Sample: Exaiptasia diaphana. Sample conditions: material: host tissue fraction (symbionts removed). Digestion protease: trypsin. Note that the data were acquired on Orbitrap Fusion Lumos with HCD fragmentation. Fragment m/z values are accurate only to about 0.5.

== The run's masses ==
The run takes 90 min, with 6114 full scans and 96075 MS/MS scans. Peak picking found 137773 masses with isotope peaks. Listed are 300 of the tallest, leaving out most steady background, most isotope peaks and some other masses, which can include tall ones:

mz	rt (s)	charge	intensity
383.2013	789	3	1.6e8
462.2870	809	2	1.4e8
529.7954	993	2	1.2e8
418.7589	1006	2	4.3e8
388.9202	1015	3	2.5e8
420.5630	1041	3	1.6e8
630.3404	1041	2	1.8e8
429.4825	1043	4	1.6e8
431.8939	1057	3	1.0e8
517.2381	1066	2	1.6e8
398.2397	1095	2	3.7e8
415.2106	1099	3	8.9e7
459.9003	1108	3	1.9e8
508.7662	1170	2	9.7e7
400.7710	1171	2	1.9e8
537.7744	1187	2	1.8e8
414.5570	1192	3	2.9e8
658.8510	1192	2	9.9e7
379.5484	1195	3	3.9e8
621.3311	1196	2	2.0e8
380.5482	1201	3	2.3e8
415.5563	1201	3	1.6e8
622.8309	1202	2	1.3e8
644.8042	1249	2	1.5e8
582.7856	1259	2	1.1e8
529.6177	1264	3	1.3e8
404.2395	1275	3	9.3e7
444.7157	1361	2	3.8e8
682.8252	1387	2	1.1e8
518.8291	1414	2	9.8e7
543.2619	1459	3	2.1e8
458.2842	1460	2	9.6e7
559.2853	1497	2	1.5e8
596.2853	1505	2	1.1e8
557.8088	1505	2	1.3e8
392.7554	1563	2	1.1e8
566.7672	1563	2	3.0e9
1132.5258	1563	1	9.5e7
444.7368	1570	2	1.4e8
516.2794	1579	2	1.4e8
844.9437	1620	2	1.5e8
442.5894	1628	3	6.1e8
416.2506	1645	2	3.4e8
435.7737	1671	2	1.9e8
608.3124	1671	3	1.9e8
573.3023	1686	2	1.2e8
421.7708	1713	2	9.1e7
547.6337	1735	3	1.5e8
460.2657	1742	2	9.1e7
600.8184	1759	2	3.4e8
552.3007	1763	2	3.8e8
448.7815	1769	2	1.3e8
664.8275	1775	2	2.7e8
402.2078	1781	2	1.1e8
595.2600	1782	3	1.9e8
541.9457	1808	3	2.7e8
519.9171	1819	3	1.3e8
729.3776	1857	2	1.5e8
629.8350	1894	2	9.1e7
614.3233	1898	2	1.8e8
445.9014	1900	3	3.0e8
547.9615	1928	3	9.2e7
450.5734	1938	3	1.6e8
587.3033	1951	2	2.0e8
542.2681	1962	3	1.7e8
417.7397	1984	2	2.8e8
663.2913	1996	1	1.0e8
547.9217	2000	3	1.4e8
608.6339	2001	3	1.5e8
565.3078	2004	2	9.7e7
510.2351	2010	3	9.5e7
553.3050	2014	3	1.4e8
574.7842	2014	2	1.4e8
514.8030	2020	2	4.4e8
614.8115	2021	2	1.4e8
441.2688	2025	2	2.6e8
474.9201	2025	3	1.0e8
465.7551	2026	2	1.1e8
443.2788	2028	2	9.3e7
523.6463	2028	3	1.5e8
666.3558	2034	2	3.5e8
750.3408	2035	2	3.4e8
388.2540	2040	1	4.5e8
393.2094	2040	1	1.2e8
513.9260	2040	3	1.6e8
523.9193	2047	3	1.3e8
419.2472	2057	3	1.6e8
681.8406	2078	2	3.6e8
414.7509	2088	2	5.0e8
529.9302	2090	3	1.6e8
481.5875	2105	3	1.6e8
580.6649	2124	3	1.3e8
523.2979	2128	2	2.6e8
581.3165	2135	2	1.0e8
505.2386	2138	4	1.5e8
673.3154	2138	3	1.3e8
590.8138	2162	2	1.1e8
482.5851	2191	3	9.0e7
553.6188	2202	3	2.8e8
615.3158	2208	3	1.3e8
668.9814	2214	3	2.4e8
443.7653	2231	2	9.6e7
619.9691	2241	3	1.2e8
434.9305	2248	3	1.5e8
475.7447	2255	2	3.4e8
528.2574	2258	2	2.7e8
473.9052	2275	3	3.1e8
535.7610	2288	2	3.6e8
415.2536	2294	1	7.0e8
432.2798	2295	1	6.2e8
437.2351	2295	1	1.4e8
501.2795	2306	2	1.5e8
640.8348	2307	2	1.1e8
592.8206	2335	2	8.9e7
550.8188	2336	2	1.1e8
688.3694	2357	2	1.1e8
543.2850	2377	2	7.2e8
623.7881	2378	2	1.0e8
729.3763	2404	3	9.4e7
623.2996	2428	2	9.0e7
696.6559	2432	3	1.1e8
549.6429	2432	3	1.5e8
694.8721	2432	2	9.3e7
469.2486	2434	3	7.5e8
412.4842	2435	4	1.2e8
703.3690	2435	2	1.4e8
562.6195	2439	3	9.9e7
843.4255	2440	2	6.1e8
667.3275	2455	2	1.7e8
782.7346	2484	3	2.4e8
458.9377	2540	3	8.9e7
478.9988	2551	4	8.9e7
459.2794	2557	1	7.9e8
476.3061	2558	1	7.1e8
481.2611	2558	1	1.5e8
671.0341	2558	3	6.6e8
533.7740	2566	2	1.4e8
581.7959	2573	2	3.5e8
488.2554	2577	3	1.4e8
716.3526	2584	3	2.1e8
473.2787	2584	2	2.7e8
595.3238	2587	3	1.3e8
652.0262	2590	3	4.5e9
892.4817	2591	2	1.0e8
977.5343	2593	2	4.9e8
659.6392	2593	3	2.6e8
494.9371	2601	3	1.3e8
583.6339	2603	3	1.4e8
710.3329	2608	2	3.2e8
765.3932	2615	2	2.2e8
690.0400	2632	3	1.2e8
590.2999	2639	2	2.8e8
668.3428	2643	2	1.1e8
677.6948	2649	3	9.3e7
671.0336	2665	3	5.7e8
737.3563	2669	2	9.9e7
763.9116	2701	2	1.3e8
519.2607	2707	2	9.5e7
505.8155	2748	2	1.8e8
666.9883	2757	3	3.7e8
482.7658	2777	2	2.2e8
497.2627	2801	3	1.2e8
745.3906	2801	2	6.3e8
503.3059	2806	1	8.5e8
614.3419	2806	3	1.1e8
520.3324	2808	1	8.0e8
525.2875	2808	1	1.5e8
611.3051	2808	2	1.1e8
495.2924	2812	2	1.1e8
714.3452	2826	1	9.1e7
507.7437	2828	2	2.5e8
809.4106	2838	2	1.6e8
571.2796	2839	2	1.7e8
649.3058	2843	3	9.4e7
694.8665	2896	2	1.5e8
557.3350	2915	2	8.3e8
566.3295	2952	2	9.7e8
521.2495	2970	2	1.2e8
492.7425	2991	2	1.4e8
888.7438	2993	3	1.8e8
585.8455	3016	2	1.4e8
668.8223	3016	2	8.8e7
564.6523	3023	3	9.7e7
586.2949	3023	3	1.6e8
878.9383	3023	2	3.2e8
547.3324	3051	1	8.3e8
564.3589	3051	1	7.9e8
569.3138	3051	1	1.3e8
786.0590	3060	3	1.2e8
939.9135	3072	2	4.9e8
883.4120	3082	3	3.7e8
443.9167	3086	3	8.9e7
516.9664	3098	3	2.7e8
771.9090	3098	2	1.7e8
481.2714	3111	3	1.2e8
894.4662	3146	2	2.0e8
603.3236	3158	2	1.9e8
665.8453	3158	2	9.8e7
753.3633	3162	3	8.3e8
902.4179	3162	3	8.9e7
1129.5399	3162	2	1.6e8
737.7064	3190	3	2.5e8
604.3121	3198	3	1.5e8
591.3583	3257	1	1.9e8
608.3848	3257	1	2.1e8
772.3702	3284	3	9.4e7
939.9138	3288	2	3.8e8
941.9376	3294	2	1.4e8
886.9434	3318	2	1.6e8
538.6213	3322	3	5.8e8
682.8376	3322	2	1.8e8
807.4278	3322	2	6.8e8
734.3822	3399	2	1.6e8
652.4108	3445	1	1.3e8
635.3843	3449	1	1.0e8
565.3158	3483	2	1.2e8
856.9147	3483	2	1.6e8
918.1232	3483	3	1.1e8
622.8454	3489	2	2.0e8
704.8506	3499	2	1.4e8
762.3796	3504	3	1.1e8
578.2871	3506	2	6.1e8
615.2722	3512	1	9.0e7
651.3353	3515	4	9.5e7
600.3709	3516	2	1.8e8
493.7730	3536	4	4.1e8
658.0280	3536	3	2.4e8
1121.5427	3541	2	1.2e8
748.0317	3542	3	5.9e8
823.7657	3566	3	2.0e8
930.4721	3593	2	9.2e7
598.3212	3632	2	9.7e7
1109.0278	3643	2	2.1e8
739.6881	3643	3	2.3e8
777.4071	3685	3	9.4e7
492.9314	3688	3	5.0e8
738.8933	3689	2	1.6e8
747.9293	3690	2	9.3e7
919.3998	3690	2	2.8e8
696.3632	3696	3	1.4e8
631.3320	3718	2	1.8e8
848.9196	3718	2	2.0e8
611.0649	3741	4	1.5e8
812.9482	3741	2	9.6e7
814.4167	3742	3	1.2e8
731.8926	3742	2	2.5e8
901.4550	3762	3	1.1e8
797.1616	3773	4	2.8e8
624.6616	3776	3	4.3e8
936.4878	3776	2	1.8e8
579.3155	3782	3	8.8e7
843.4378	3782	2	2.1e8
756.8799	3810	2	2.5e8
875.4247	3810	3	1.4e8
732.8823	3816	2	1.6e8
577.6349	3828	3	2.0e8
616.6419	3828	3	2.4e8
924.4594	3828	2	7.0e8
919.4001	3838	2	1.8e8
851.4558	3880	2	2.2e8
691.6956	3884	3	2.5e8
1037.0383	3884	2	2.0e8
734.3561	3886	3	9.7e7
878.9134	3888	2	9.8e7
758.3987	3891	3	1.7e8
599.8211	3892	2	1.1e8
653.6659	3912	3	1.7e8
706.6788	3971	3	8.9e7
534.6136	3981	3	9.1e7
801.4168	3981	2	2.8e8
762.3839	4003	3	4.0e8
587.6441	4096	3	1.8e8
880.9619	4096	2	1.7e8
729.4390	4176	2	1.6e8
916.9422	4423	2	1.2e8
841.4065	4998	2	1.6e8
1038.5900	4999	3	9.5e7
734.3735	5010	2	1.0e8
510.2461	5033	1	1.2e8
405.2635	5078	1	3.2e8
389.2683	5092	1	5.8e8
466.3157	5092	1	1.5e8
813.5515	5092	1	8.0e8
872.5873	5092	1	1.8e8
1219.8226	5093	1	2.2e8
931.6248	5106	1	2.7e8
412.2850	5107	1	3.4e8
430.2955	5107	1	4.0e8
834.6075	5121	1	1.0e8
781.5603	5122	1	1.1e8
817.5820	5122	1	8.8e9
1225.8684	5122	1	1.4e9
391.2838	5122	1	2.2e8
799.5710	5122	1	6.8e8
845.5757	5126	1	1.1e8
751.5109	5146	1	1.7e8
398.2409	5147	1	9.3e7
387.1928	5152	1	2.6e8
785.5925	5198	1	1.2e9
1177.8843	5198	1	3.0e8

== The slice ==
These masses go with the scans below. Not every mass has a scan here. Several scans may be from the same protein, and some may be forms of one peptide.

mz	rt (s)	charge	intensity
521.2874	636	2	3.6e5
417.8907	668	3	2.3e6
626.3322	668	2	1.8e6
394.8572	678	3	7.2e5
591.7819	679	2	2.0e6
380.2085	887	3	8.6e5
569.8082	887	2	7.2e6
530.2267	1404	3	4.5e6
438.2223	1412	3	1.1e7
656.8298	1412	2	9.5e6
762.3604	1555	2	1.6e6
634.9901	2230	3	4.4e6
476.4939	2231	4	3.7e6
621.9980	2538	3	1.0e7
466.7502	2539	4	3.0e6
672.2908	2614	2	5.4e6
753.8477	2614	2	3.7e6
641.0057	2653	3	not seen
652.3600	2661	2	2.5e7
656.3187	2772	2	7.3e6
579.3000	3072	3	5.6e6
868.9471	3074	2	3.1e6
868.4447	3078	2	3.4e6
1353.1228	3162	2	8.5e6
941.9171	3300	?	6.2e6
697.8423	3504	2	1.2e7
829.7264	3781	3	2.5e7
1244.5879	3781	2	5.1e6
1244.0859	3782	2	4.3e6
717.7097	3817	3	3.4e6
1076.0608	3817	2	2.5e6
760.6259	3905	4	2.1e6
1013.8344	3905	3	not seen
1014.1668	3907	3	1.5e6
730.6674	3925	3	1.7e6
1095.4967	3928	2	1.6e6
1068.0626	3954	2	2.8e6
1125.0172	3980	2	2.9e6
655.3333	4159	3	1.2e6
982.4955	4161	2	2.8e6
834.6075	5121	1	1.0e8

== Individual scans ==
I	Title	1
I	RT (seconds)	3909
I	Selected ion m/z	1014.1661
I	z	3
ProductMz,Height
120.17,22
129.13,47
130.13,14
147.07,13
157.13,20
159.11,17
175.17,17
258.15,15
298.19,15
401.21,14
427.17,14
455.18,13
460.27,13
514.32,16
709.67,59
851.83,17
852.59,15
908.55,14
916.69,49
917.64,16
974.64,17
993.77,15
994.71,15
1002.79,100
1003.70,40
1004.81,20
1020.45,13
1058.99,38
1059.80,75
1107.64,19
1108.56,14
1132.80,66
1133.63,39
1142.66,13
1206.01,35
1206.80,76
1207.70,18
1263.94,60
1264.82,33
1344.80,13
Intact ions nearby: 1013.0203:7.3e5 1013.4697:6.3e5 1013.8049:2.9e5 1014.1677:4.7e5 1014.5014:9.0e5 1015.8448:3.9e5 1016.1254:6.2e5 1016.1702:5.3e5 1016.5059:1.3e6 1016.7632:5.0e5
Marked peaks: y1 = 175.17; y11^2+ = 709.67; y14^2+ = 851.83; y15^2+ = 916.69; y17^2+ = 1002.79; y18^2+ = 1058.99; y19^2+ = 1132.80; y20^2+ = 1206.01; y21^2+ = 1263.94; b2 = 157.13; b4 = 401.21; b5 = 514.32; y17-H2O^2+ = 993.77; a2 = 129.13; a3 = 258.15; imm. F = 120.17; imm. W = 159.11
Ranking:
  GVEDLDFFIGDEAVDRPNYSTKWPIR via the M+1 peak - fairly high, 90%
Source protein: Actin-related protein 3 (A0A913XSP6)

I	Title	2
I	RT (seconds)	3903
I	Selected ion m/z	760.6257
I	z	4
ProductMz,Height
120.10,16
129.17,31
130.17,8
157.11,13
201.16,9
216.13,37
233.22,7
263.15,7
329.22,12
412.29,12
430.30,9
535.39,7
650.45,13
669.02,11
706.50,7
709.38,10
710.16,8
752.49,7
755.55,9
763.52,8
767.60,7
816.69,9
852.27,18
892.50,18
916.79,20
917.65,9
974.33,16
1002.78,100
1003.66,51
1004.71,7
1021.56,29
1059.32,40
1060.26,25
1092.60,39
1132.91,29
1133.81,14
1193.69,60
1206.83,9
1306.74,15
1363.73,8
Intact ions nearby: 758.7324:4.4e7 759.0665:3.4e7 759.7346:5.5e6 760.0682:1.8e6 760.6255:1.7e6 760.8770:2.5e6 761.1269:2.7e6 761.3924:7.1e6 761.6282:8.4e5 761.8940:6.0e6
Marked peaks: y11^2+ = 709.38; y13^2+ = 816.69; y14^2+ = 852.27; y15^2+ = 916.79; y16^2+ = 974.33; y17^2+ = 1002.78; y17^3+ = 669.02; y18^2+ = 1059.32; y18^3+ = 706.50; y19^2+ = 1132.91; y19^3+ = 755.55; b2 = 157.11; b4^2+ = 201.16; a2 = 129.17; imm. F = 120.10
Ranking:
  GVEDLDFFIGDEAVDRPNYSTKWPIR - fairly high, 90%
Source protein: Actin-related protein 3 (A0A913XSP6)

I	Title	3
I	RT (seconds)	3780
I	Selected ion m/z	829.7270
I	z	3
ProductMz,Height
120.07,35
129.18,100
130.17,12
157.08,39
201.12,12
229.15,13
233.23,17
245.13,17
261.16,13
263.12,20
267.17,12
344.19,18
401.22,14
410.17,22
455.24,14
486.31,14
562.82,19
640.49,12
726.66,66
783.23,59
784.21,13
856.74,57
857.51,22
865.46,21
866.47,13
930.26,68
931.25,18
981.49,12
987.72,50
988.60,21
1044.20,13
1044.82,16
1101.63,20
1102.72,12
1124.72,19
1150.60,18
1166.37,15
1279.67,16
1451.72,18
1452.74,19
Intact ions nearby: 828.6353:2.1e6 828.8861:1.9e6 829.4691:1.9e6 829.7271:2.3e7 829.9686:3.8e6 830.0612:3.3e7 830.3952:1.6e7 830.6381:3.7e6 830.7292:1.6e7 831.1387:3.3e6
Against scan 2, this peptide measures about 552.31 Da lighter. Recurring here: scan 2's b2 and b4^2+. Moved by the same mass, divided by the ion's charge: that scan's y15^2+ to 640.49 (y11^2+ here), y17^2+ to 726.66 (y13^2+ here), y18^2+ to 783.23 (y14^2+ here), y19^2+ to 856.74 (y15^2+ here).
Marked peaks: y7 = 865.46; y10 = 1150.60; y11 = 1279.67; y11^2+ = 640.49; y13 = 1451.72; y13^2+ = 726.66; y14^2+ = 783.23; y15^2+ = 856.74; y16^2+ = 930.26; y17^2+ = 987.72; y18^2+ = 1044.20; y19^2+ = 1101.63; y20^2+ = 1166.37; b2 = 157.08; b4 = 401.22; b4^2+ = 201.12; a5 = 486.31; a2 or y1-H2O = 129.18; imm. F = 120.07; y7 isotope = 866.47; y13 isotope = 1452.74
Ranking:
  GVEDLDFFIGDEAVDRPNYSTK - high, 99%
Source protein: Actin-related protein 3 (A0A913XSP6)

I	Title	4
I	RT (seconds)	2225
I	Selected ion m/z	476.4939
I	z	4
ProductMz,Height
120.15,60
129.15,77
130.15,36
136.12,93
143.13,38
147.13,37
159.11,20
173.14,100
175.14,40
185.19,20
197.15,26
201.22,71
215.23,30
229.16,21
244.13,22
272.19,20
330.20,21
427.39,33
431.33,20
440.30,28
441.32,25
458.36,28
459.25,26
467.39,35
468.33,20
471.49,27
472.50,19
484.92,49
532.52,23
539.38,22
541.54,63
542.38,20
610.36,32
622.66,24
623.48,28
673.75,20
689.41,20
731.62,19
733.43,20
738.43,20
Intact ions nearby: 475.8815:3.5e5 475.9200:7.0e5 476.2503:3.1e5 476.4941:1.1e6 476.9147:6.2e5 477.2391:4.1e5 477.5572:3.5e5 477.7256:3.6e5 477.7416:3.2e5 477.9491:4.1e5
Marked peaks: y1 = 175.14; y3 = 440.30; y4 = 539.38; y5 = 610.36; y6 = 738.43; y7^2+ = 427.39; y8^2+ = 484.92; y9^2+ = 541.54; b2 = 201.22; b3 = 330.20; y9-H2O^2+ = 532.52; a2 = 173.14; y11^2+ or b12-H2O^2+ = 673.75; imm. Y = 136.12
Ranking:
  TVELDTYLDDKAVQHR - high, 99%
Source protein: Gelsolin-like domain-containing protein (A0A913XRH3)

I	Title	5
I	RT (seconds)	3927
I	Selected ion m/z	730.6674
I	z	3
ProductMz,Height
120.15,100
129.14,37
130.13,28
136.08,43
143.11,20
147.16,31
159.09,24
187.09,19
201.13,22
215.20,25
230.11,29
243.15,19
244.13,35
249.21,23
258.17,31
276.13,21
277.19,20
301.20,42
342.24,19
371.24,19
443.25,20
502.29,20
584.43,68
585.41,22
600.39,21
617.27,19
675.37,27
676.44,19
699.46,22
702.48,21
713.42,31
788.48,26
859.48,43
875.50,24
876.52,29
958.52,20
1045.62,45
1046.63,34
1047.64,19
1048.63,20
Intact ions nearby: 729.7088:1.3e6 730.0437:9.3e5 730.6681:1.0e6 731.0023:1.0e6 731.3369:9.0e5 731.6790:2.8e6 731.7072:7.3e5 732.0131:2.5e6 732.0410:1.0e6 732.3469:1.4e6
Marked peaks: y1 = 147.16; y3^2+ = 187.09; y4^2+ = 244.13; y5 = 584.43; y6 = 699.46; y7 = 859.48; y1-H2O = 129.14; y2-NH3 = 243.15; a2 = 249.21; imm. F = 120.15; imm. Y = 136.08; y5 isotope = 585.41
Ranking:
  YLVDEEC(cam)FFQC(cam)DPNLIK - high, 99%
Source protein: a variant or close relative of Folate receptor-like domain-containing protein (A0A913XAG7)

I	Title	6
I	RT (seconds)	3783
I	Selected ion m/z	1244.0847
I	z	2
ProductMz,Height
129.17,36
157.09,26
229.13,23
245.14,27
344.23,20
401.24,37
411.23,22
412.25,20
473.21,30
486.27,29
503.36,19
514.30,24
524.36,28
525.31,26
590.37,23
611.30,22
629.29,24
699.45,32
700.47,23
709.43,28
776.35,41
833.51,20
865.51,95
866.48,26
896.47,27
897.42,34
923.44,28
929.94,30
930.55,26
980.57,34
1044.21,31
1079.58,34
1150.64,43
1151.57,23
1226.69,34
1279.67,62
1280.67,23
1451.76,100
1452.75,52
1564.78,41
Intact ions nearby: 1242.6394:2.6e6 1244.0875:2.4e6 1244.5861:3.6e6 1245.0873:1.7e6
The same neutral mass as scan 3, at another charge and at about the same time. Shared peaks include scan 3's b2, b4, y7, y10, y11, y13 and y18^2+.
Marked peaks: y6 = 709.43; y7 = 865.51; y8 = 980.57; y9 = 1079.58; y10 = 1150.64; y11 = 1279.67; y13 = 1451.76; y14 = 1564.78; y18^2+ = 1044.21; b2 = 157.09; b4 = 401.24; b5 = 514.30; b6 = 629.29; b7 = 776.35; b8 = 923.44; b6-H2O = 611.30; a2 = 129.17; a5 = 486.27; y7 isotope = 866.48; y10 isotope = 1151.57; y11 isotope = 1280.67; y13 isotope = 1452.75
Ranking:
  GVEDLDFFIGDEAVDRPNYSTK - high, 99%
Source protein: Actin-related protein 3 (A0A913XSP6)

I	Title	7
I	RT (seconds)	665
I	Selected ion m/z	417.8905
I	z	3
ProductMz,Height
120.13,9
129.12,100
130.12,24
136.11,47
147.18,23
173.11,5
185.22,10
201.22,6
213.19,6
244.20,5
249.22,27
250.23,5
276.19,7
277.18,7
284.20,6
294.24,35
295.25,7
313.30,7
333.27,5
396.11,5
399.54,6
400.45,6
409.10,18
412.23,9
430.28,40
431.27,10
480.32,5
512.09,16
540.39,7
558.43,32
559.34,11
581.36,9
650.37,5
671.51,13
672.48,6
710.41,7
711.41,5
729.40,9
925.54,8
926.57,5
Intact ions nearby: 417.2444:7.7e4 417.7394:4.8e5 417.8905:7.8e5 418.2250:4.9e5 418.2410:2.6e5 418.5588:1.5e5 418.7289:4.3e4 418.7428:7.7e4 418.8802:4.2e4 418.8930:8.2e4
Marked peaks: y1 = 147.18; y2 = 294.24; y3 = 409.10; y4 = 480.32; y5 = 581.36; y6 = 710.41; y8 = 925.54; y9^2+ = 512.09; b6 = 671.51; y1-H2O = 129.12; y2-H2O = 276.19; y2-NH3 = 277.18; b2-NH3 = 213.19; prec-H2O^3+ = 412.23; imm. F = 120.13; b6 isotope = 672.48; y8 isotope = 926.57
Ranking:
  KTPSKETADFK - high, 99%
Source protein: Folate receptor-like domain-containing protein (A0A913XAG7)

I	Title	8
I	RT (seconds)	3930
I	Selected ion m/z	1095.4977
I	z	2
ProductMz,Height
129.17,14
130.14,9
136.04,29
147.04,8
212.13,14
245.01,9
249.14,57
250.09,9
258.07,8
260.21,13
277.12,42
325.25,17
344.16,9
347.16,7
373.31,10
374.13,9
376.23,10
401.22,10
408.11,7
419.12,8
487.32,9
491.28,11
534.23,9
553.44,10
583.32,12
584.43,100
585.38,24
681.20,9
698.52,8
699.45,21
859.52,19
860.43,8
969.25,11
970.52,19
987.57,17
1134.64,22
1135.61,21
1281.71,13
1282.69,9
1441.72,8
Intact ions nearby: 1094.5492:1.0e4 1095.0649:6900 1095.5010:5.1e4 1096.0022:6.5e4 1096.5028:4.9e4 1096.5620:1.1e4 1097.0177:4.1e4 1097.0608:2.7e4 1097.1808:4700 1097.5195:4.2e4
The same neutral mass as scan 5, at another charge and at about the same time. Recurring here: scan 5's y1, y5, y6 and y7.
Marked peaks: y1 = 147.04; y2 = 260.21; y3 = 373.31; y4 = 487.32; y5 = 584.43; y6 = 699.45; y7 = 859.52; y8 = 987.57; y9 = 1134.64; y10 = 1281.71; y11 = 1441.72; b2 = 277.12; b3 = 376.23; b4 = 491.28; y1-H2O = 129.17; y8-NH3 = 970.52; a2 = 249.14; y5 isotope = 585.38; y7 isotope = 860.43; y10 isotope = 1282.69
Ranking:
  YLVDEEC(cam)FFQC(cam)DPNLIK - high, 99%
Source protein: a variant or close relative of Folate receptor-like domain-containing protein (A0A913XAG7)

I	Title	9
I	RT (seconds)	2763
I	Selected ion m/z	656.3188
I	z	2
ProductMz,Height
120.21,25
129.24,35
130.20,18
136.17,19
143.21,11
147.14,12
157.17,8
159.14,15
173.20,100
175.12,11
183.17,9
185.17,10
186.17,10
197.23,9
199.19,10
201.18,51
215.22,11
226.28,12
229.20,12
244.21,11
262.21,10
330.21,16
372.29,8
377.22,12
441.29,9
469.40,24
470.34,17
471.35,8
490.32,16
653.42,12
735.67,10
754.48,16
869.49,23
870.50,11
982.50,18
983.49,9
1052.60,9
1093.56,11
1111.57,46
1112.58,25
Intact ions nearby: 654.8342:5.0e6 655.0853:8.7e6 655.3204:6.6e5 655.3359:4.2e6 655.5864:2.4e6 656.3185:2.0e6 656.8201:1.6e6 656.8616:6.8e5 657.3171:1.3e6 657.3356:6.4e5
Against scan 4, this peptide measures about 591.32 Da lighter. Shared peaks include scan 4's b2 and b3. Shifted by that mass: scan 4's y6 to 147.14 (y1 here).
Marked peaks: y1 = 147.14; y2 = 262.21; y3 = 377.22; y4 = 490.32; y5 = 653.42; y6 = 754.48; y7 = 869.49; y8 = 982.50; y9 = 1111.57; b2 = 201.18; b3 = 330.21; y1-H2O = 129.24; y2-H2O = 244.21; y9-H2O = 1093.56; b2-H2O = 183.17; a2 = 173.20; imm. Y = 136.17; y7 isotope = 870.50; y8 isotope = 983.49; y9 isotope = 1112.58
Ranking:
  TVELDTYLDDK - high, 99%
Source protein: Gelsolin-like domain-containing protein (A0A913XRH3)

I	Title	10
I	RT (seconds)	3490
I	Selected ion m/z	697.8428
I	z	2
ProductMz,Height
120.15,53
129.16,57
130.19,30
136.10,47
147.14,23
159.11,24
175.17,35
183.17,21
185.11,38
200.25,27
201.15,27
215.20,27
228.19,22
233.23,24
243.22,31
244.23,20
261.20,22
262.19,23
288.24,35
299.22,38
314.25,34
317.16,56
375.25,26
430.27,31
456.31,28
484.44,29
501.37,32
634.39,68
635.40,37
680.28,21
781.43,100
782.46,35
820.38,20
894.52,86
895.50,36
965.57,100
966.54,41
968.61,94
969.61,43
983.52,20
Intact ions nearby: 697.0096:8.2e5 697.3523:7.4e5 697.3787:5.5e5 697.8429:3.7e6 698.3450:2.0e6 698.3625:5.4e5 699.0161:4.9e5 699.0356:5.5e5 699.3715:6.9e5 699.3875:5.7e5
Marked peaks: y1 = 147.14; y2 = 262.19; y3 = 375.25; y6 = 634.39; y7 = 781.43; y8 = 894.52; y9 = 965.57; b3 = 317.16; b4 = 430.27; b5 = 501.37; y1-H2O = 129.16; b2-H2O = 185.11; b3-H2O = 299.22; a2 = 175.17; imm. F = 120.15; y6 isotope = 635.40; y7 isotope = 782.46; y8 isotope = 895.50; y9 isotope = 966.54
Ranking:
  DSNLALFGSDLDK - high, 99%
Source protein: Gelsolin-like domain-containing protein (A0A913XRH3)

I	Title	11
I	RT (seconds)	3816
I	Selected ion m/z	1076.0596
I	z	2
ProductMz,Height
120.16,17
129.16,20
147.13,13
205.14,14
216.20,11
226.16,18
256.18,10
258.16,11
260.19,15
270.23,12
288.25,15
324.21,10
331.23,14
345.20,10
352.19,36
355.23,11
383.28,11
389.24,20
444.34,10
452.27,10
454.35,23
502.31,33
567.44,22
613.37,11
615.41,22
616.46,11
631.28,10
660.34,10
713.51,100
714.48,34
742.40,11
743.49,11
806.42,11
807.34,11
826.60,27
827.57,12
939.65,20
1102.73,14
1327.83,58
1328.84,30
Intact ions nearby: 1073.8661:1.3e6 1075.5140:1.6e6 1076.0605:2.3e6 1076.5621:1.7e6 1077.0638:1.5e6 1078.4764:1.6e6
Marked peaks: y1 = 147.13; y2 = 260.19; y3 = 331.23; y4 = 444.34; y6 = 616.46; y7 = 713.51; y8 = 826.60; y9 = 939.65; y10 = 1102.73; y12 = 1327.83; b2 = 205.14; b3 = 352.19; y1-H2O = 129.16; b8-H2O = 806.42; a3 = 324.21; a5 = 452.27; imm. F = 120.16; y7 isotope = 714.48; y8 isotope = 827.57; y12 isotope = 1328.84
Ranking:
  M(ox)GFAGNTEPQYIIPTAIAIK - high, 99%
Source protein: Actin-related protein 3 (A0A913XSP6)

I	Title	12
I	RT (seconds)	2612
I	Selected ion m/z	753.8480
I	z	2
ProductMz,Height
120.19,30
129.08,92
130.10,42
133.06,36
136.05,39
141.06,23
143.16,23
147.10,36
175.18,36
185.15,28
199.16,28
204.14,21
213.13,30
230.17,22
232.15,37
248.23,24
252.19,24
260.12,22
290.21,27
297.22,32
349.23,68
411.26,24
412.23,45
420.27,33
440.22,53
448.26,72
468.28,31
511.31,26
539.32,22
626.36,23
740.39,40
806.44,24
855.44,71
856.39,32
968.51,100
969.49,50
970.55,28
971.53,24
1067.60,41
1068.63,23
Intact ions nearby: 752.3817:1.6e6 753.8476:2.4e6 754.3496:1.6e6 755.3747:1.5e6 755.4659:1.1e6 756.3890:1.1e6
Marked peaks: y1 = 147.10; y2 = 248.23; y3 = 411.26; y4 = 468.28; y6 = 626.36; y7 = 740.39; y8 = 855.44; y9 = 968.51; y10 = 1067.60; b4 = 440.22; b5 = 539.32; y1-H2O = 129.08; y2-H2O = 230.17; a3 = 252.19; a4 = 412.23; a5 = 511.31; imm. Y = 136.05; y8 isotope = 856.39; y9 isotope = 969.49; y10 isotope = 1068.63
Ranking:
  (pyro)-QPAC(cam)VIDNGTGYTK - high, 99%
Source protein: Actin-related protein 3 (A0A913XSP6)

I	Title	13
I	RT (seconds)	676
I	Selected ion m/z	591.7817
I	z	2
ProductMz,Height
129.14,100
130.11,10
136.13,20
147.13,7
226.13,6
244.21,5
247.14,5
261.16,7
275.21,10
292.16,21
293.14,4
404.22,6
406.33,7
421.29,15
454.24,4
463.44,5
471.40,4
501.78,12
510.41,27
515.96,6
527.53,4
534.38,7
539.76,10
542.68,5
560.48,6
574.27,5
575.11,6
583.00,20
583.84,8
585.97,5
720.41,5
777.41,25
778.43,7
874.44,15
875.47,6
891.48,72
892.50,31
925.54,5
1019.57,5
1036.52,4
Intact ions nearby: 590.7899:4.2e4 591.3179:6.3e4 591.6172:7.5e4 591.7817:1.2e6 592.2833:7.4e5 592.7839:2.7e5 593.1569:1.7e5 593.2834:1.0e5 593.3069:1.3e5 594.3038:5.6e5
Marked peaks: y1 = 147.13; y2 = 261.16; y3 = 421.29; y4 = 534.38; y6 = 720.41; y7 = 777.41; y8 = 891.48; y9^2+ = 510.41; b2 = 292.16; b3 = 406.33; b4 = 463.44; b9 = 1036.52; y1-H2O = 129.14; y2-NH3 = 244.21; y3-NH3 = 404.22; y8-NH3 = 874.44; b2-NH3 = 275.21; prec-H2O^2+ = 583.00; y7 isotope = 778.43; y8-NH3 isotope = 875.47; y8 isotope = 892.50
Ranking:
  YKNGEGLC(cam)NK - high, 99%
Source protein: Folate receptor-like domain-containing protein (A0A913XAG7)

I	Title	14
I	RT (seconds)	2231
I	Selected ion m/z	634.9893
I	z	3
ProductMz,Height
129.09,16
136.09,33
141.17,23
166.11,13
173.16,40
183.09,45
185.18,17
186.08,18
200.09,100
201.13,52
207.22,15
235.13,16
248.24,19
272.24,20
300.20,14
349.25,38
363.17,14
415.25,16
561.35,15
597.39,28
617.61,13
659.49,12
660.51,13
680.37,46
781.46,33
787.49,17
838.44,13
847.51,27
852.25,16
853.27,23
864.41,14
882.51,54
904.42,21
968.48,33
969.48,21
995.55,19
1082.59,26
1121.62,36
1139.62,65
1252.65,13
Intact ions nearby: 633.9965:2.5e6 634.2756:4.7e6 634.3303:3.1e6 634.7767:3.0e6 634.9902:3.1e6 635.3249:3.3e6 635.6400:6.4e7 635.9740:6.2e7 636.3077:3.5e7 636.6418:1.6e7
Marked peaks: y7 = 853.27; y8 = 968.48; y14^2+ = 852.25; b6 = 659.49; b2-H2O = 183.09; a2 = 173.16; a4 = 415.25; y13^2+ or b14-H2O^2+ = 787.49; imm. Y = 136.09; y8 isotope = 969.48
Ranking:
  TVELDTYLDDKAVQHR - fairly high, 90%
Source protein: Gelsolin-like domain-containing protein (A0A913XRH3)

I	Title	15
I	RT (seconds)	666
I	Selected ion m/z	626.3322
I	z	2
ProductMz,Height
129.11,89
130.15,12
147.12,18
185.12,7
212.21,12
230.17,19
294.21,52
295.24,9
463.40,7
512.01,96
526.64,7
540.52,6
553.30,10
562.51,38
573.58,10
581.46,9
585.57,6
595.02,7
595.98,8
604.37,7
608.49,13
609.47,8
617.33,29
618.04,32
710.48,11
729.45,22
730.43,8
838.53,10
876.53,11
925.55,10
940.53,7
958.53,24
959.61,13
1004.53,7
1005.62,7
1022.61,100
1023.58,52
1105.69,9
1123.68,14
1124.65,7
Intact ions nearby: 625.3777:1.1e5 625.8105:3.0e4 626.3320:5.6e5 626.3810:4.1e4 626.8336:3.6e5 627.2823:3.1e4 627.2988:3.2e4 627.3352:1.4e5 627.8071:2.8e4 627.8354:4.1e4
The same neutral mass as scan 7, in a different charge state and at about the same time. Shared peaks include scan 7's y1, y2, y5, y6, y8 and y9^2+.
Marked peaks: y1 = 147.12; y2 = 294.21; y5 = 581.46; y6 = 710.48; y7 = 838.53; y8 = 925.55; y9 = 1022.61; y9^2+ = 512.01; y10 = 1123.68; y10^2+ = 562.51; b2 = 230.17; b9 = 958.53; b10 = 1105.69; y1-H2O = 129.11; y9-H2O = 1004.53; b2-H2O = 212.21; b9-H2O = 940.53; b10^2+ or y10-H2O^2+ = 553.30; prec-H2O^2+ = 617.33; b9 isotope = 959.61; y9 isotope = 1023.58; y10 isotope = 1124.65
Ranking:
  KTPSKETADFK - high, 99%
Source protein: Folate receptor-like domain-containing protein (A0A913XAG7)

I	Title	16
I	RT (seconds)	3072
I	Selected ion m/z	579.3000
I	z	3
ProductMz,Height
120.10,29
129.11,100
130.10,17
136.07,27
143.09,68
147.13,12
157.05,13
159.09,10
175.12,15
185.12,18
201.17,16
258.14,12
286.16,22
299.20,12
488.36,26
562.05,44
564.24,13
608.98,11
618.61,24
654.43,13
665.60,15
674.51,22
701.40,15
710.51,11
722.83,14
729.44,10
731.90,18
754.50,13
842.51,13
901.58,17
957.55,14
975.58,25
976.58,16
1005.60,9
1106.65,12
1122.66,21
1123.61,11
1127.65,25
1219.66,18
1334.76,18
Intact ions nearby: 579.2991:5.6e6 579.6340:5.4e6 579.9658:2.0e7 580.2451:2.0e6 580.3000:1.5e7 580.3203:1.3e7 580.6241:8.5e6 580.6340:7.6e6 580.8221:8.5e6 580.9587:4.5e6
Against scan 10, the neutral mass is about 341.21 Da heavier. Shared peaks include scan 10's y1. Shifted by that mass: scan 10's y6 to 975.58 (y9 here), y7 to 1122.66 (y10 here).
Marked peaks: y1 = 147.13; y9 = 975.58; y10 = 1122.66; y10^2+ = 562.05; y11^2+ = 618.61; y13^2+ = 710.51; y1-H2O = 129.11; y9-H2O = 957.55; y13-H2O^2+ = 701.40; b2-H2O = 185.12; b3-H2O = 299.20; a2 = 175.12; y4 or y9^2+ = 488.36; imm. F = 120.10; y9 isotope = 976.58; y10 isotope = 1123.61
Ranking:
  DSNLALFGSDLDKNVK - fairly high, 90%
Source protein: Gelsolin-like domain-containing protein (A0A913XRH3)

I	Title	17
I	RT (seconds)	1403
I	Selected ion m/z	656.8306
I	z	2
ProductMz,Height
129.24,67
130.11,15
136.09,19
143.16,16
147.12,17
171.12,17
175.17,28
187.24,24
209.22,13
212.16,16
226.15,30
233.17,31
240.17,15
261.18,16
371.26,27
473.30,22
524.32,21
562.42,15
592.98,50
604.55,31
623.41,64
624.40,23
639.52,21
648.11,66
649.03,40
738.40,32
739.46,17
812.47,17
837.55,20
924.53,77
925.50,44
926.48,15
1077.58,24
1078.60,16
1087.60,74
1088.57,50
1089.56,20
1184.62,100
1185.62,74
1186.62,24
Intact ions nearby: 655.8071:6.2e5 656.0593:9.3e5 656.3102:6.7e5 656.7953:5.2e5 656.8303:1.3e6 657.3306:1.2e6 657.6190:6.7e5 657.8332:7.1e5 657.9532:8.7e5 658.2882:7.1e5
Marked peaks: y1 = 175.17; y4 = 524.32; y5 = 623.41; y6 = 738.40; y7 = 837.55; y8 = 924.53; y9 = 1087.60; y10 = 1184.62; y10^2+ = 592.98; b2 = 226.15; b2-NH3 = 209.22; b3-H2O = 371.26; prec-H2O^2+ = 648.11; imm. Y = 136.09; y5 isotope = 624.40; y6 isotope = 739.46; y8 isotope = 925.50; y9 isotope = 1088.57; y10 isotope = 1185.62
Ranking:
  KPYSVDVGYER - high, 99%
Source protein: Actin-related protein 3 (A0A913XSP6)

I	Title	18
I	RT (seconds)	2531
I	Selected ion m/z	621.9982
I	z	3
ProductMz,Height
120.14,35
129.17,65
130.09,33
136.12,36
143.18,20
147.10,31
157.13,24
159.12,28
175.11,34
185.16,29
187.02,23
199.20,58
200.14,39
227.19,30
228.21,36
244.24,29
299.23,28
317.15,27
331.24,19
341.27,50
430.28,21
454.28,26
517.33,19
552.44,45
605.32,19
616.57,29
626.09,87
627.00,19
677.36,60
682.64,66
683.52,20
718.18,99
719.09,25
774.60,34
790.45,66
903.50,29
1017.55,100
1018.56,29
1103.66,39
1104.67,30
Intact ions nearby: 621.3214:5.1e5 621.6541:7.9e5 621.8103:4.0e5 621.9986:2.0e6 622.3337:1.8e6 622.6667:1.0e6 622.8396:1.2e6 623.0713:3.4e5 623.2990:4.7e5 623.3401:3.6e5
Against scan 16, this peptide measures about 128.09 Da heavier. Shared peaks include scan 16's y1. Moved by the same mass, divided by the ion's charge: scan 16's y9 to 1103.66 (y10 here), y10^2+ to 626.09 (y11^2+ here), y11^2+ to 682.64 (y12^2+ here), y13^2+ to 774.60 (y14^2+ here).
Marked peaks: y1 = 147.10; y10 = 1103.66; y10^2+ = 552.44; y11^2+ = 626.09; y12^2+ = 682.64; y13^2+ = 718.18; y14^2+ = 774.60; b3 = 317.15; b3^2+ = 159.12; b4 = 430.28; y1-H2O = 129.17; b2-H2O = 185.16; b3-H2O = 299.23; a2 = 175.11; imm. F = 120.14; y10 isotope = 1104.67
Ranking:
  DSNLALFGSDLDKNVKK - high, 99%
Source protein: Gelsolin-like domain-containing protein (A0A913XRH3)

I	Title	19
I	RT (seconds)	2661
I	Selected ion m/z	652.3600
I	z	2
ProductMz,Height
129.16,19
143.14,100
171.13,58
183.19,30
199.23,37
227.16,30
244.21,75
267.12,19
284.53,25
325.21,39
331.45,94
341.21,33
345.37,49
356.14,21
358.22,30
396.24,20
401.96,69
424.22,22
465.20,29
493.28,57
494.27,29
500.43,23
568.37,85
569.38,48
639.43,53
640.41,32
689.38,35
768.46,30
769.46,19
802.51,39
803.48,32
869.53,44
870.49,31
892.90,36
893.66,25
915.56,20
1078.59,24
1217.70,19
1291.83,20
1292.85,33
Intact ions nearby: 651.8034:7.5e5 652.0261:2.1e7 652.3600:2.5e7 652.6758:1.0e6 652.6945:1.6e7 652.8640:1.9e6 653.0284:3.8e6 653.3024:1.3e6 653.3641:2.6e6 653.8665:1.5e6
Marked peaks: no assignments
Ranking: unknown

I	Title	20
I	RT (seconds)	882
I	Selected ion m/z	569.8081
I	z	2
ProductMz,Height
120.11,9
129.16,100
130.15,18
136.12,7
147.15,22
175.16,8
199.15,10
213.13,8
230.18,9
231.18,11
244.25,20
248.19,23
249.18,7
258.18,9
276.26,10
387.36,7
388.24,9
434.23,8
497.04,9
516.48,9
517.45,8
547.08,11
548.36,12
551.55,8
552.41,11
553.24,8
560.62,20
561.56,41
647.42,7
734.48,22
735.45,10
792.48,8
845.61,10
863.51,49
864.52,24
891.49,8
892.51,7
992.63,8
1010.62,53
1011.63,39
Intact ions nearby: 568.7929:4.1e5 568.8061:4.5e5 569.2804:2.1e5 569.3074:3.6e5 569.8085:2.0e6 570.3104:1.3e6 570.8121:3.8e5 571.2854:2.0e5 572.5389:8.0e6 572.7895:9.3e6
Marked peaks: y1 = 147.15; y4 = 434.23; y5 = 548.36; y6 = 647.42; y7 = 734.48; y8 = 863.51; y9 = 1010.62; b2 = 276.26; b7 = 792.48; b8 = 891.49; y1-H2O = 129.16; y2-H2O = 230.18; y2-NH3 = 231.18; b2-H2O = 258.18; b3-H2O = 387.36; b3-NH3 = 388.24; y2 or a2 = 248.19; b9^2+ or y9-H2O^2+ = 497.04; imm. F = 120.11; y7 isotope = 735.45; y8 isotope = 864.52; y9 isotope = 1011.63
Ranking:
  KFESVNSVTK - high, 99%
Source protein: Actin-related protein 3 (A0A913XSP6)

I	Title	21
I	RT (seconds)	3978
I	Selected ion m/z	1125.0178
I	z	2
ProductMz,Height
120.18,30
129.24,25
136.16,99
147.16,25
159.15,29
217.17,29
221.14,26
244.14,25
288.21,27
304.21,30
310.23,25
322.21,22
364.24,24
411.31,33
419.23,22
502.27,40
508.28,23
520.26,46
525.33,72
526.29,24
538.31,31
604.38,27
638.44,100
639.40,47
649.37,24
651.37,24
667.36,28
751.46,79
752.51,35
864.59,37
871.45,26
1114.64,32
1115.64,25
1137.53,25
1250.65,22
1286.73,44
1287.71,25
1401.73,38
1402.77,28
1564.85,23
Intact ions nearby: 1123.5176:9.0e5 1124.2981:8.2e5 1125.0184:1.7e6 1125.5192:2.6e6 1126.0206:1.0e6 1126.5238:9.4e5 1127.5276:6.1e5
Marked peaks: y1 = 147.16; y2 = 310.23; y3 = 411.31; y4 = 525.33; y5 = 638.44; y6 = 751.46; y7 = 864.59; y9 = 1114.64; y11 = 1286.73; y12 = 1401.73; y13 = 1564.85; b2 = 217.17; b5 = 538.31; y1-H2O = 129.24; y4-NH3 = 508.28; b4-H2O = 419.23; b5-H2O = 520.26; b6-H2O = 667.36; imm. F = 120.18; imm. Y = 136.16; y4 isotope = 526.29; y5 isotope = 639.40; y6 isotope = 752.51; y9 isotope = 1115.64; y11 isotope = 1287.71; y12 isotope = 1402.77
Ranking:
  TDYGTFYDGDSYIILNTYK - high, 99%
Source protein: Gelsolin-like domain-containing protein (A0A913XRH3)

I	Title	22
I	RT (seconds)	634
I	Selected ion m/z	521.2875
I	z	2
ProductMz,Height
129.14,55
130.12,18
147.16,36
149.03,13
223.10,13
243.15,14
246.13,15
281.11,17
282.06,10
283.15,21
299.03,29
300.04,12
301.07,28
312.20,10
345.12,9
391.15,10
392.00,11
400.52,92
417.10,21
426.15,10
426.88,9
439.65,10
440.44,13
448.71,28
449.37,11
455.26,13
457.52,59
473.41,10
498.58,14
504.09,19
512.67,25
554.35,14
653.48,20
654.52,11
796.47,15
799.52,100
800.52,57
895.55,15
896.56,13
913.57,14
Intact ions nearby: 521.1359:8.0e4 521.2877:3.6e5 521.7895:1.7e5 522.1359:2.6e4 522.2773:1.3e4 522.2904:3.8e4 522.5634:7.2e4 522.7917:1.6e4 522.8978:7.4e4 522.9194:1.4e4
Marked peaks: y1 = 147.16; y2 = 246.13; y4 = 473.41; y7 = 799.52; y7^2+ = 400.52; y8 = 913.57; y8^2+ = 457.52; b2 = 129.14; b3 = 243.15; b8 = 796.47; b9 = 895.55; a4 = 312.20; y7 isotope = 800.52
Ranking:
  GANPNDKVVK - high, 99%
Source protein: Folate receptor-like domain-containing protein (A0A913XAG7)

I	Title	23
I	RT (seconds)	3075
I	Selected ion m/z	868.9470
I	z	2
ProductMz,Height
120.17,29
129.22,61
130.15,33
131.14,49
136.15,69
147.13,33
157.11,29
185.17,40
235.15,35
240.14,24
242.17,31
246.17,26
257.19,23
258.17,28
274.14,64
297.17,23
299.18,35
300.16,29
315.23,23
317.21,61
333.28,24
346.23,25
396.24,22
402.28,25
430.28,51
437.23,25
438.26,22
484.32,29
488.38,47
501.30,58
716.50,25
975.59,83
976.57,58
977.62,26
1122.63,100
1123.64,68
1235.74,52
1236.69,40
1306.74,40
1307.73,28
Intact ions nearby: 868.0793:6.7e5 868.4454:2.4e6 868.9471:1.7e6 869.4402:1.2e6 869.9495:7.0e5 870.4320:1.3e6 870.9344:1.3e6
Marked peaks: y1 = 147.13; y2 = 246.17; y4 = 488.38; y6 = 716.50; y9 = 975.59; y10 = 1122.63; y11 = 1235.74; y12 = 1306.74; b3 = 317.21; b4 = 430.28; b5 = 501.30; y1-H2O = 129.22; b2-H2O = 185.17; b3-H2O = 299.18; b5-NH3 = 484.32; a4 = 402.28; imm. F = 120.17; y9 isotope = 976.57; y10 isotope = 1123.64; y11 isotope = 1236.69; y12 isotope = 1307.73
Ranking:
  DSNLALFGSDLDKNVK via the M+1 peak - high, 99%
Source protein: Gelsolin-like domain-containing protein (A0A913XRH3)

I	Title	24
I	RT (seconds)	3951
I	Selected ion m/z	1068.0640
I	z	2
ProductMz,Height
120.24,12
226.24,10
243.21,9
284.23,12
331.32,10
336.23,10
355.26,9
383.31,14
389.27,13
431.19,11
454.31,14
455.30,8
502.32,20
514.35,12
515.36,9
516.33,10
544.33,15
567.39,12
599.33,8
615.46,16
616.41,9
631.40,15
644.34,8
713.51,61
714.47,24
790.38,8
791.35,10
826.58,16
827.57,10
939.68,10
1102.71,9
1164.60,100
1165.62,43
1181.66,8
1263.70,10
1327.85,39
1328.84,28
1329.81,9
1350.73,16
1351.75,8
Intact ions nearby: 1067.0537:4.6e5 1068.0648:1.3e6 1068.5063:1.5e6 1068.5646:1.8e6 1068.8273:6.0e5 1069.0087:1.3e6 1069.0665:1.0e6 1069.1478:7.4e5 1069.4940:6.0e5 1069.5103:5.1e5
Relative to scan 11, this peptide measures about 15.99 Da lighter. Recurring here: scan 11's y3, y6, y7, y8, y9, y10 and y12. Moved by the same mass: that scan's b3 to 336.23.
Marked peaks: y3 = 331.32; y5 = 515.36; y6 = 616.41; y7 = 713.51; y8 = 826.58; y9 = 939.68; y10 = 1102.71; y12 = 1327.85; b3 = 336.23; y2-NH3 = 243.21; y6-NH3 = 599.33; b4-H2O = 389.27; b8-H2O = 790.38; b8-NH3 = 791.35; imm. F = 120.24; y7 isotope = 714.47; y8 isotope = 827.57; y12 isotope = 1328.84
Ranking:
  MGFAGNTEPQYIIPTAIAIK - high, 99%
Source protein: Actin-related protein 3 (A0A913XSP6)

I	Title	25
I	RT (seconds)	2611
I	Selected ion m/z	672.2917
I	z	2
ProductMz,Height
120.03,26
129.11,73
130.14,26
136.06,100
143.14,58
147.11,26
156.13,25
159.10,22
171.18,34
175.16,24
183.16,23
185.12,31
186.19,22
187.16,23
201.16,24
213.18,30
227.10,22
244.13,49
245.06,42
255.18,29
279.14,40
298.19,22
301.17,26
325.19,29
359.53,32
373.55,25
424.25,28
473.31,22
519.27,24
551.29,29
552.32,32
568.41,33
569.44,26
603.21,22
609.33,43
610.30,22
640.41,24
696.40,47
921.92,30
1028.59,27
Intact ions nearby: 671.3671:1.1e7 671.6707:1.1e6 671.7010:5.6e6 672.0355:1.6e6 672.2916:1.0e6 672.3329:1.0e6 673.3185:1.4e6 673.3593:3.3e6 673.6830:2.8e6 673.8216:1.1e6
Marked peaks: no assignments
Ranking: none found

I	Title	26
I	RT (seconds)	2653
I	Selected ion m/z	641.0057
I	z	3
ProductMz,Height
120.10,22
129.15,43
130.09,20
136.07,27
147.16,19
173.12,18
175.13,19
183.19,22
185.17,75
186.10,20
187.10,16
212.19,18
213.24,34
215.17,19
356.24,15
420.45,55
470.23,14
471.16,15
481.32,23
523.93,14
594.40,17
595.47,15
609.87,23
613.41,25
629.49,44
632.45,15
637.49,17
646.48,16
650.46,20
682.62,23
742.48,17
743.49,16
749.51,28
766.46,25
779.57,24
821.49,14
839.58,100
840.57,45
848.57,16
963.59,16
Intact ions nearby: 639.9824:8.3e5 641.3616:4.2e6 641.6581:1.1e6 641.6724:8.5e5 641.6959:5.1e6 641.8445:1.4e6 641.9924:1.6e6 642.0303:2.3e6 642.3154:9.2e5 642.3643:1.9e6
Marked peaks: no assignments
Ranking: no peptide assigned

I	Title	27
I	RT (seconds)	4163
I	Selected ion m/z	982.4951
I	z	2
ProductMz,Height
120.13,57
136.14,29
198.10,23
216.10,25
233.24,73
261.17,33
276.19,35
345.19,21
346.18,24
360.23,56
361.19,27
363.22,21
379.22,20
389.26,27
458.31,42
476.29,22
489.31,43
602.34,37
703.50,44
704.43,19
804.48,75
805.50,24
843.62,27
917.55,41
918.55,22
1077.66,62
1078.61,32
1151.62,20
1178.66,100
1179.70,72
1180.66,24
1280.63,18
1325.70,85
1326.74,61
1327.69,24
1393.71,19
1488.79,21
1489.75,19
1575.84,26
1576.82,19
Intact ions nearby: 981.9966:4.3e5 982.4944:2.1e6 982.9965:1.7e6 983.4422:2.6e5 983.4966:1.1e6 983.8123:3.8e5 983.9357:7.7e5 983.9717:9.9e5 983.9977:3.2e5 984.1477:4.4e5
Marked peaks: y4 = 360.23; y5 = 489.31; y6 = 602.34; y7 = 703.50; y8 = 804.48; y9 = 917.55; y10 = 1077.66; y11 = 1178.66; y12 = 1325.70; y13 = 1488.79; y14 = 1575.84; b2 = 261.17; b3 = 389.26; b4 = 476.29; y15-H2O^2+ = 843.62; b4-H2O = 458.31; a2 = 233.24; imm. F = 120.13; imm. Y = 136.14; y7 isotope = 704.43; y8 isotope = 805.50; y9 isotope = 918.55; y10 isotope = 1078.61; y11 isotope = 1179.70; y12 isotope = 1326.74; y13 isotope = 1489.75; y14 isotope = 1576.82
Ranking:
  LFQSYFTC(cam)LTTLEGGVK - high, 99%
Source protein: Gelsolin-like domain-containing protein (A0A913XRH3)

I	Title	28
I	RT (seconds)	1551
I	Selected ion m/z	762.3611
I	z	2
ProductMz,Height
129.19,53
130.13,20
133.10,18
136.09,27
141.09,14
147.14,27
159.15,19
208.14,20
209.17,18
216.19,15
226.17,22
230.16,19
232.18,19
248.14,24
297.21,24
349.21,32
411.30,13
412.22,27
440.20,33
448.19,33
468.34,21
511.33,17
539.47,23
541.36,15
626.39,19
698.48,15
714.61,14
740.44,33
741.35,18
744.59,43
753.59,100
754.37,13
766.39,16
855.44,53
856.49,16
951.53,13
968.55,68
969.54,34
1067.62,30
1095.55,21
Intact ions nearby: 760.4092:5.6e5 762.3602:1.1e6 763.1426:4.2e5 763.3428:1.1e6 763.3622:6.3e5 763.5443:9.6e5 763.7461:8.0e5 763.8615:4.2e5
Compared with scan 12, this peptide measures about 17.03 Da heavier. Recurring here: that scan's y2, y3, y4, y6, y7, y8, y9 and y10.
Marked peaks: y1 = 147.14; y2 = 248.14; y3 = 411.30; y4 = 468.34; y6 = 626.39; y7 = 740.44; y8 = 855.44; y9 = 968.55; y10 = 1067.62; y13^2+ = 698.48; b2 = 226.17; b3 = 297.21; y1-H2O = 129.19; y2-H2O = 230.16; y9-NH3 = 951.53; b2-H2O = 208.14; b4-NH3 = 440.20; b7-H2O = 766.39; b11-H2O = 1095.55; prec-H2O^2+ = 753.59; imm. Y = 136.09; y7 isotope = 741.35; y8 isotope = 856.49; y9 isotope = 969.54
Ranking:
  QPAC(cam)VIDNGTGYTK - high, 99%
Source protein: Actin-related protein 3 (A0A913XSP6)

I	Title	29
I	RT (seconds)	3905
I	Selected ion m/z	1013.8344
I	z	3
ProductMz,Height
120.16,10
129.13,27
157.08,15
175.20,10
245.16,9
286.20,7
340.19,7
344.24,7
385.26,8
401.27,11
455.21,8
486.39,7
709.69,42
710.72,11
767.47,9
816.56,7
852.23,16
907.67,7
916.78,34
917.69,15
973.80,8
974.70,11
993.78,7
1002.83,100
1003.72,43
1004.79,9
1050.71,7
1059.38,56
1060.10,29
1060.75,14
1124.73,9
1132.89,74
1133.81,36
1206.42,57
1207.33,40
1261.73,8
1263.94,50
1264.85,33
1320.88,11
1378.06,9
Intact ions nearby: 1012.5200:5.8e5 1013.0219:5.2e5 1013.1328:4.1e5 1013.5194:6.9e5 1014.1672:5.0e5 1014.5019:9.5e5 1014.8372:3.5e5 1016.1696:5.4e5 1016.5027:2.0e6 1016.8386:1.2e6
Same neutral mass as scan 2, in a different charge state and at about the same time. The peaks in common include scan 2's b2, y11^2+, y13^2+, y14^2+, y15^2+, y17^2+, y18^2+ and y19^2+.
Marked peaks: y1 = 175.20; y3 = 385.26; y8 = 1050.71; y10 = 1261.73; y11^2+ = 709.69; y13^2+ = 816.56; y14^2+ = 852.23; y15^2+ = 916.78; y16^2+ = 973.80; y17^2+ = 1002.83; y18^2+ = 1059.38; y19^2+ = 1132.89; y20^2+ = 1206.42; y21^2+ = 1263.94; y23^2+ = 1378.06; b2 = 157.08; b3 = 286.20; b4 = 401.27; y15-H2O^2+ = 907.67; y17-H2O^2+ = 993.78; a2 = 129.13; a5 = 486.39; imm. F = 120.16
Ranking:
  GVEDLDFFIGDEAVDRPNYSTKWPIR - high, 99%
Source protein: Actin-related protein 3 (A0A913XSP6)

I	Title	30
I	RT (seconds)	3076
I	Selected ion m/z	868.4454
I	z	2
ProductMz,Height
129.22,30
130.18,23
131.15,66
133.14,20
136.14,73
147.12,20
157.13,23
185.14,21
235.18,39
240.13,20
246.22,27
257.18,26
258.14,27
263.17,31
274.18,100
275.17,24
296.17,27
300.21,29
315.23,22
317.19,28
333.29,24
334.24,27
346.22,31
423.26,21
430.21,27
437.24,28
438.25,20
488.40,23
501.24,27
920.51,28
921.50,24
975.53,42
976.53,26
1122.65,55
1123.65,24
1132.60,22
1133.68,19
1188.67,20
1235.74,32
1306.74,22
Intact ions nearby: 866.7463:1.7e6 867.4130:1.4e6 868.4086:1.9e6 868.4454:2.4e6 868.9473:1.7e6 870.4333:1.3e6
Same neutral mass as scan 16, in a different charge state and at about the same time. Shared peaks include scan 16's y1, y9 and y10.
Marked peaks: y1 = 147.12; y2 = 246.22; y9 = 975.53; y10 = 1122.65; y11 = 1235.74; y12 = 1306.74; b3 = 317.19; b4 = 430.21; b5 = 501.24; y1-H2O = 129.22; b2-H2O = 185.14; b3-NH3 = 300.21; y4 or y9^2+ = 488.40; y9 isotope = 976.53; y10 isotope = 1123.65
Ranking:
  DSNLALFGSDLDKNVK - high, 99%
Source protein: Gelsolin-like domain-containing protein (A0A913XRH3)

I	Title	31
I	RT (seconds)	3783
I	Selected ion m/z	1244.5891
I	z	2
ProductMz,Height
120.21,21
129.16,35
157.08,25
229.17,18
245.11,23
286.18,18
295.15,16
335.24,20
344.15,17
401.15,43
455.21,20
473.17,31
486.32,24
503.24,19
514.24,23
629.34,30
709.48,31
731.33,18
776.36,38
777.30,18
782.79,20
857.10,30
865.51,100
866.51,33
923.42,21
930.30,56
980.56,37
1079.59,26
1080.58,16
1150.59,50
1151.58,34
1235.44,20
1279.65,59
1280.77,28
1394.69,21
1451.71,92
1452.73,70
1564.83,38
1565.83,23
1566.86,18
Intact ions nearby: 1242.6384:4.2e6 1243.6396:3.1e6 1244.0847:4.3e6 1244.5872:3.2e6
Marked peaks: y3 = 335.24; y6 = 709.48; y7 = 865.51; y8 = 980.56; y9 = 1079.59; y10 = 1150.59; y11 = 1279.65; y12 = 1394.69; y13 = 1451.71; y14 = 1564.83; y14^2+ = 782.79; y16^2+ = 930.30; b2 = 157.08; b3 = 286.18; b4 = 401.15; b5 = 514.24; b6 = 629.34; b7 = 776.36; b8 = 923.42; a2 = 129.16; a5 = 486.32; prec-H2O^2+ = 1235.44; imm. F = 120.21; b7 isotope = 777.30; y7 isotope = 866.51; y9 isotope = 1080.58; y10 isotope = 1151.58; y11 isotope = 1280.77; y13 isotope = 1452.73; y14 isotope = 1565.83
Ranking:
  GVEDLDFFIGDEAVDRPNYSTK via the M+1 peak - high, 99%
Source protein: Actin-related protein 3 (A0A913XSP6)

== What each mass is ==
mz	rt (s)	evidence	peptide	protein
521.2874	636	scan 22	GANPNDKVVK	Folate receptor-like domain-containing protein (A0A913XAG7)
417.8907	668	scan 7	KTPSKETADFK	Folate receptor-like domain-containing protein (A0A913XAG7)
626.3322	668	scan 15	KTPSKETADFK	Folate receptor-like domain-containing protein (A0A913XAG7)
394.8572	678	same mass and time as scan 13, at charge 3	YKNGEGLC(cam)NK	Folate receptor-like domain-containing protein (A0A913XAG7)
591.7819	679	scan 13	YKNGEGLC(cam)NK	Folate receptor-like domain-containing protein (A0A913XAG7)
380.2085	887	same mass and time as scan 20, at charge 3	KFESVNSVTK	Actin-related protein 3 (A0A913XSP6)
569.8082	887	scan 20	KFESVNSVTK	Actin-related protein 3 (A0A913XSP6)
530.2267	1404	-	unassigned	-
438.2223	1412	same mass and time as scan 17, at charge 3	KPYSVDVGYER	Actin-related protein 3 (A0A913XSP6)
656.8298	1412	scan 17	KPYSVDVGYER	Actin-related protein 3 (A0A913XSP6)
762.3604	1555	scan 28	QPAC(cam)VIDNGTGYTK	Actin-related protein 3 (A0A913XSP6)
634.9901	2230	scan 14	TVELDTYLDDKAVQHR	Gelsolin-like domain-containing protein (A0A913XRH3)
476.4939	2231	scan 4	TVELDTYLDDKAVQHR	Gelsolin-like domain-containing protein (A0A913XRH3)
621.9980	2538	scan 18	DSNLALFGSDLDKNVKK	Gelsolin-like domain-containing protein (A0A913XRH3)
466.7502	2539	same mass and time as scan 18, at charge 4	DSNLALFGSDLDKNVKK	Gelsolin-like domain-containing protein (A0A913XRH3)
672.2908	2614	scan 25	unassigned	-
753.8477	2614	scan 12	(pyro)-QPAC(cam)VIDNGTGYTK	Actin-related protein 3 (A0A913XSP6)
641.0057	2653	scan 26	unassigned	-
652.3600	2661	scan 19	unassigned	-
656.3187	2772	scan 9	TVELDTYLDDK	Gelsolin-like domain-containing protein (A0A913XRH3)
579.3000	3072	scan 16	DSNLALFGSDLDKNVK	Gelsolin-like domain-containing protein (A0A913XRH3)
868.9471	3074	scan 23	DSNLALFGSDLDKNVK via the M+1 peak	Gelsolin-like domain-containing protein (A0A913XRH3)
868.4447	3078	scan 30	DSNLALFGSDLDKNVK	Gelsolin-like domain-containing protein (A0A913XRH3)
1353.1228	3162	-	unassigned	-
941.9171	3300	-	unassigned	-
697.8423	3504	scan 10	DSNLALFGSDLDK	Gelsolin-like domain-containing protein (A0A913XRH3)
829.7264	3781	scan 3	GVEDLDFFIGDEAVDRPNYSTK	Actin-related protein 3 (A0A913XSP6)
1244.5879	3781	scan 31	GVEDLDFFIGDEAVDRPNYSTK via the M+1 peak	Actin-related protein 3 (A0A913XSP6)
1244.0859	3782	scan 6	GVEDLDFFIGDEAVDRPNYSTK	Actin-related protein 3 (A0A913XSP6)
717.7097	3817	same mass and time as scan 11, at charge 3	M(ox)GFAGNTEPQYIIPTAIAIK	Actin-related protein 3 (A0A913XSP6)
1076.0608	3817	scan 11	M(ox)GFAGNTEPQYIIPTAIAIK	Actin-related protein 3 (A0A913XSP6)
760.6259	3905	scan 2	GVEDLDFFIGDEAVDRPNYSTKWPIR	Actin-related protein 3 (A0A913XSP6)
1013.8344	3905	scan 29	GVEDLDFFIGDEAVDRPNYSTKWPIR	Actin-related protein 3 (A0A913XSP6)
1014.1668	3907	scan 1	GVEDLDFFIGDEAVDRPNYSTKWPIR via the M+1 peak	Actin-related protein 3 (A0A913XSP6)
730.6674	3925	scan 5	YLVDEEC(cam)FFQC(cam)DPNLIK	a variant or close relative of Folate receptor-like domain-containing protein (A0A913XAG7)
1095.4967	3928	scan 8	YLVDEEC(cam)FFQC(cam)DPNLIK	a variant or close relative of Folate receptor-like domain-containing protein (A0A913XAG7)
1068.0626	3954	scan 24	MGFAGNTEPQYIIPTAIAIK	Actin-related protein 3 (A0A913XSP6)
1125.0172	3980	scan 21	TDYGTFYDGDSYIILNTYK	Gelsolin-like domain-containing protein (A0A913XRH3)
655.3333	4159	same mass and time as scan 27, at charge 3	LFQSYFTC(cam)LTTLEGGVK	Gelsolin-like domain-containing protein (A0A913XRH3)
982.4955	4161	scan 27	LFQSYFTC(cam)LTTLEGGVK	Gelsolin-like domain-containing protein (A0A913XRH3)
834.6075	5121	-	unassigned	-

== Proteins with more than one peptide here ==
- Scans 1, 2, 3, 6, 11, 12, 17, 20, 24, 28, 29 and 31: 6 peptides of Actin-related protein 3 (A0A913XSP6). These scans cover residues 5-38, 54-79 and 255-275 of its 418 residues.
- Scans 4, 9, 10, 14, 16, 18, 21, 23, 27 and 30: 7 peptides of Gelsolin-like domain-containing protein (A0A913XRH3). These scans cover residues 17-33, 67-85, 116-131 and 140-156 of its 277 residues.
- Scans 5, 7, 8, 13, 15 and 22: 4 peptides of Folate receptor-like domain-containing protein (A0A913XAG7) or of its close relatives.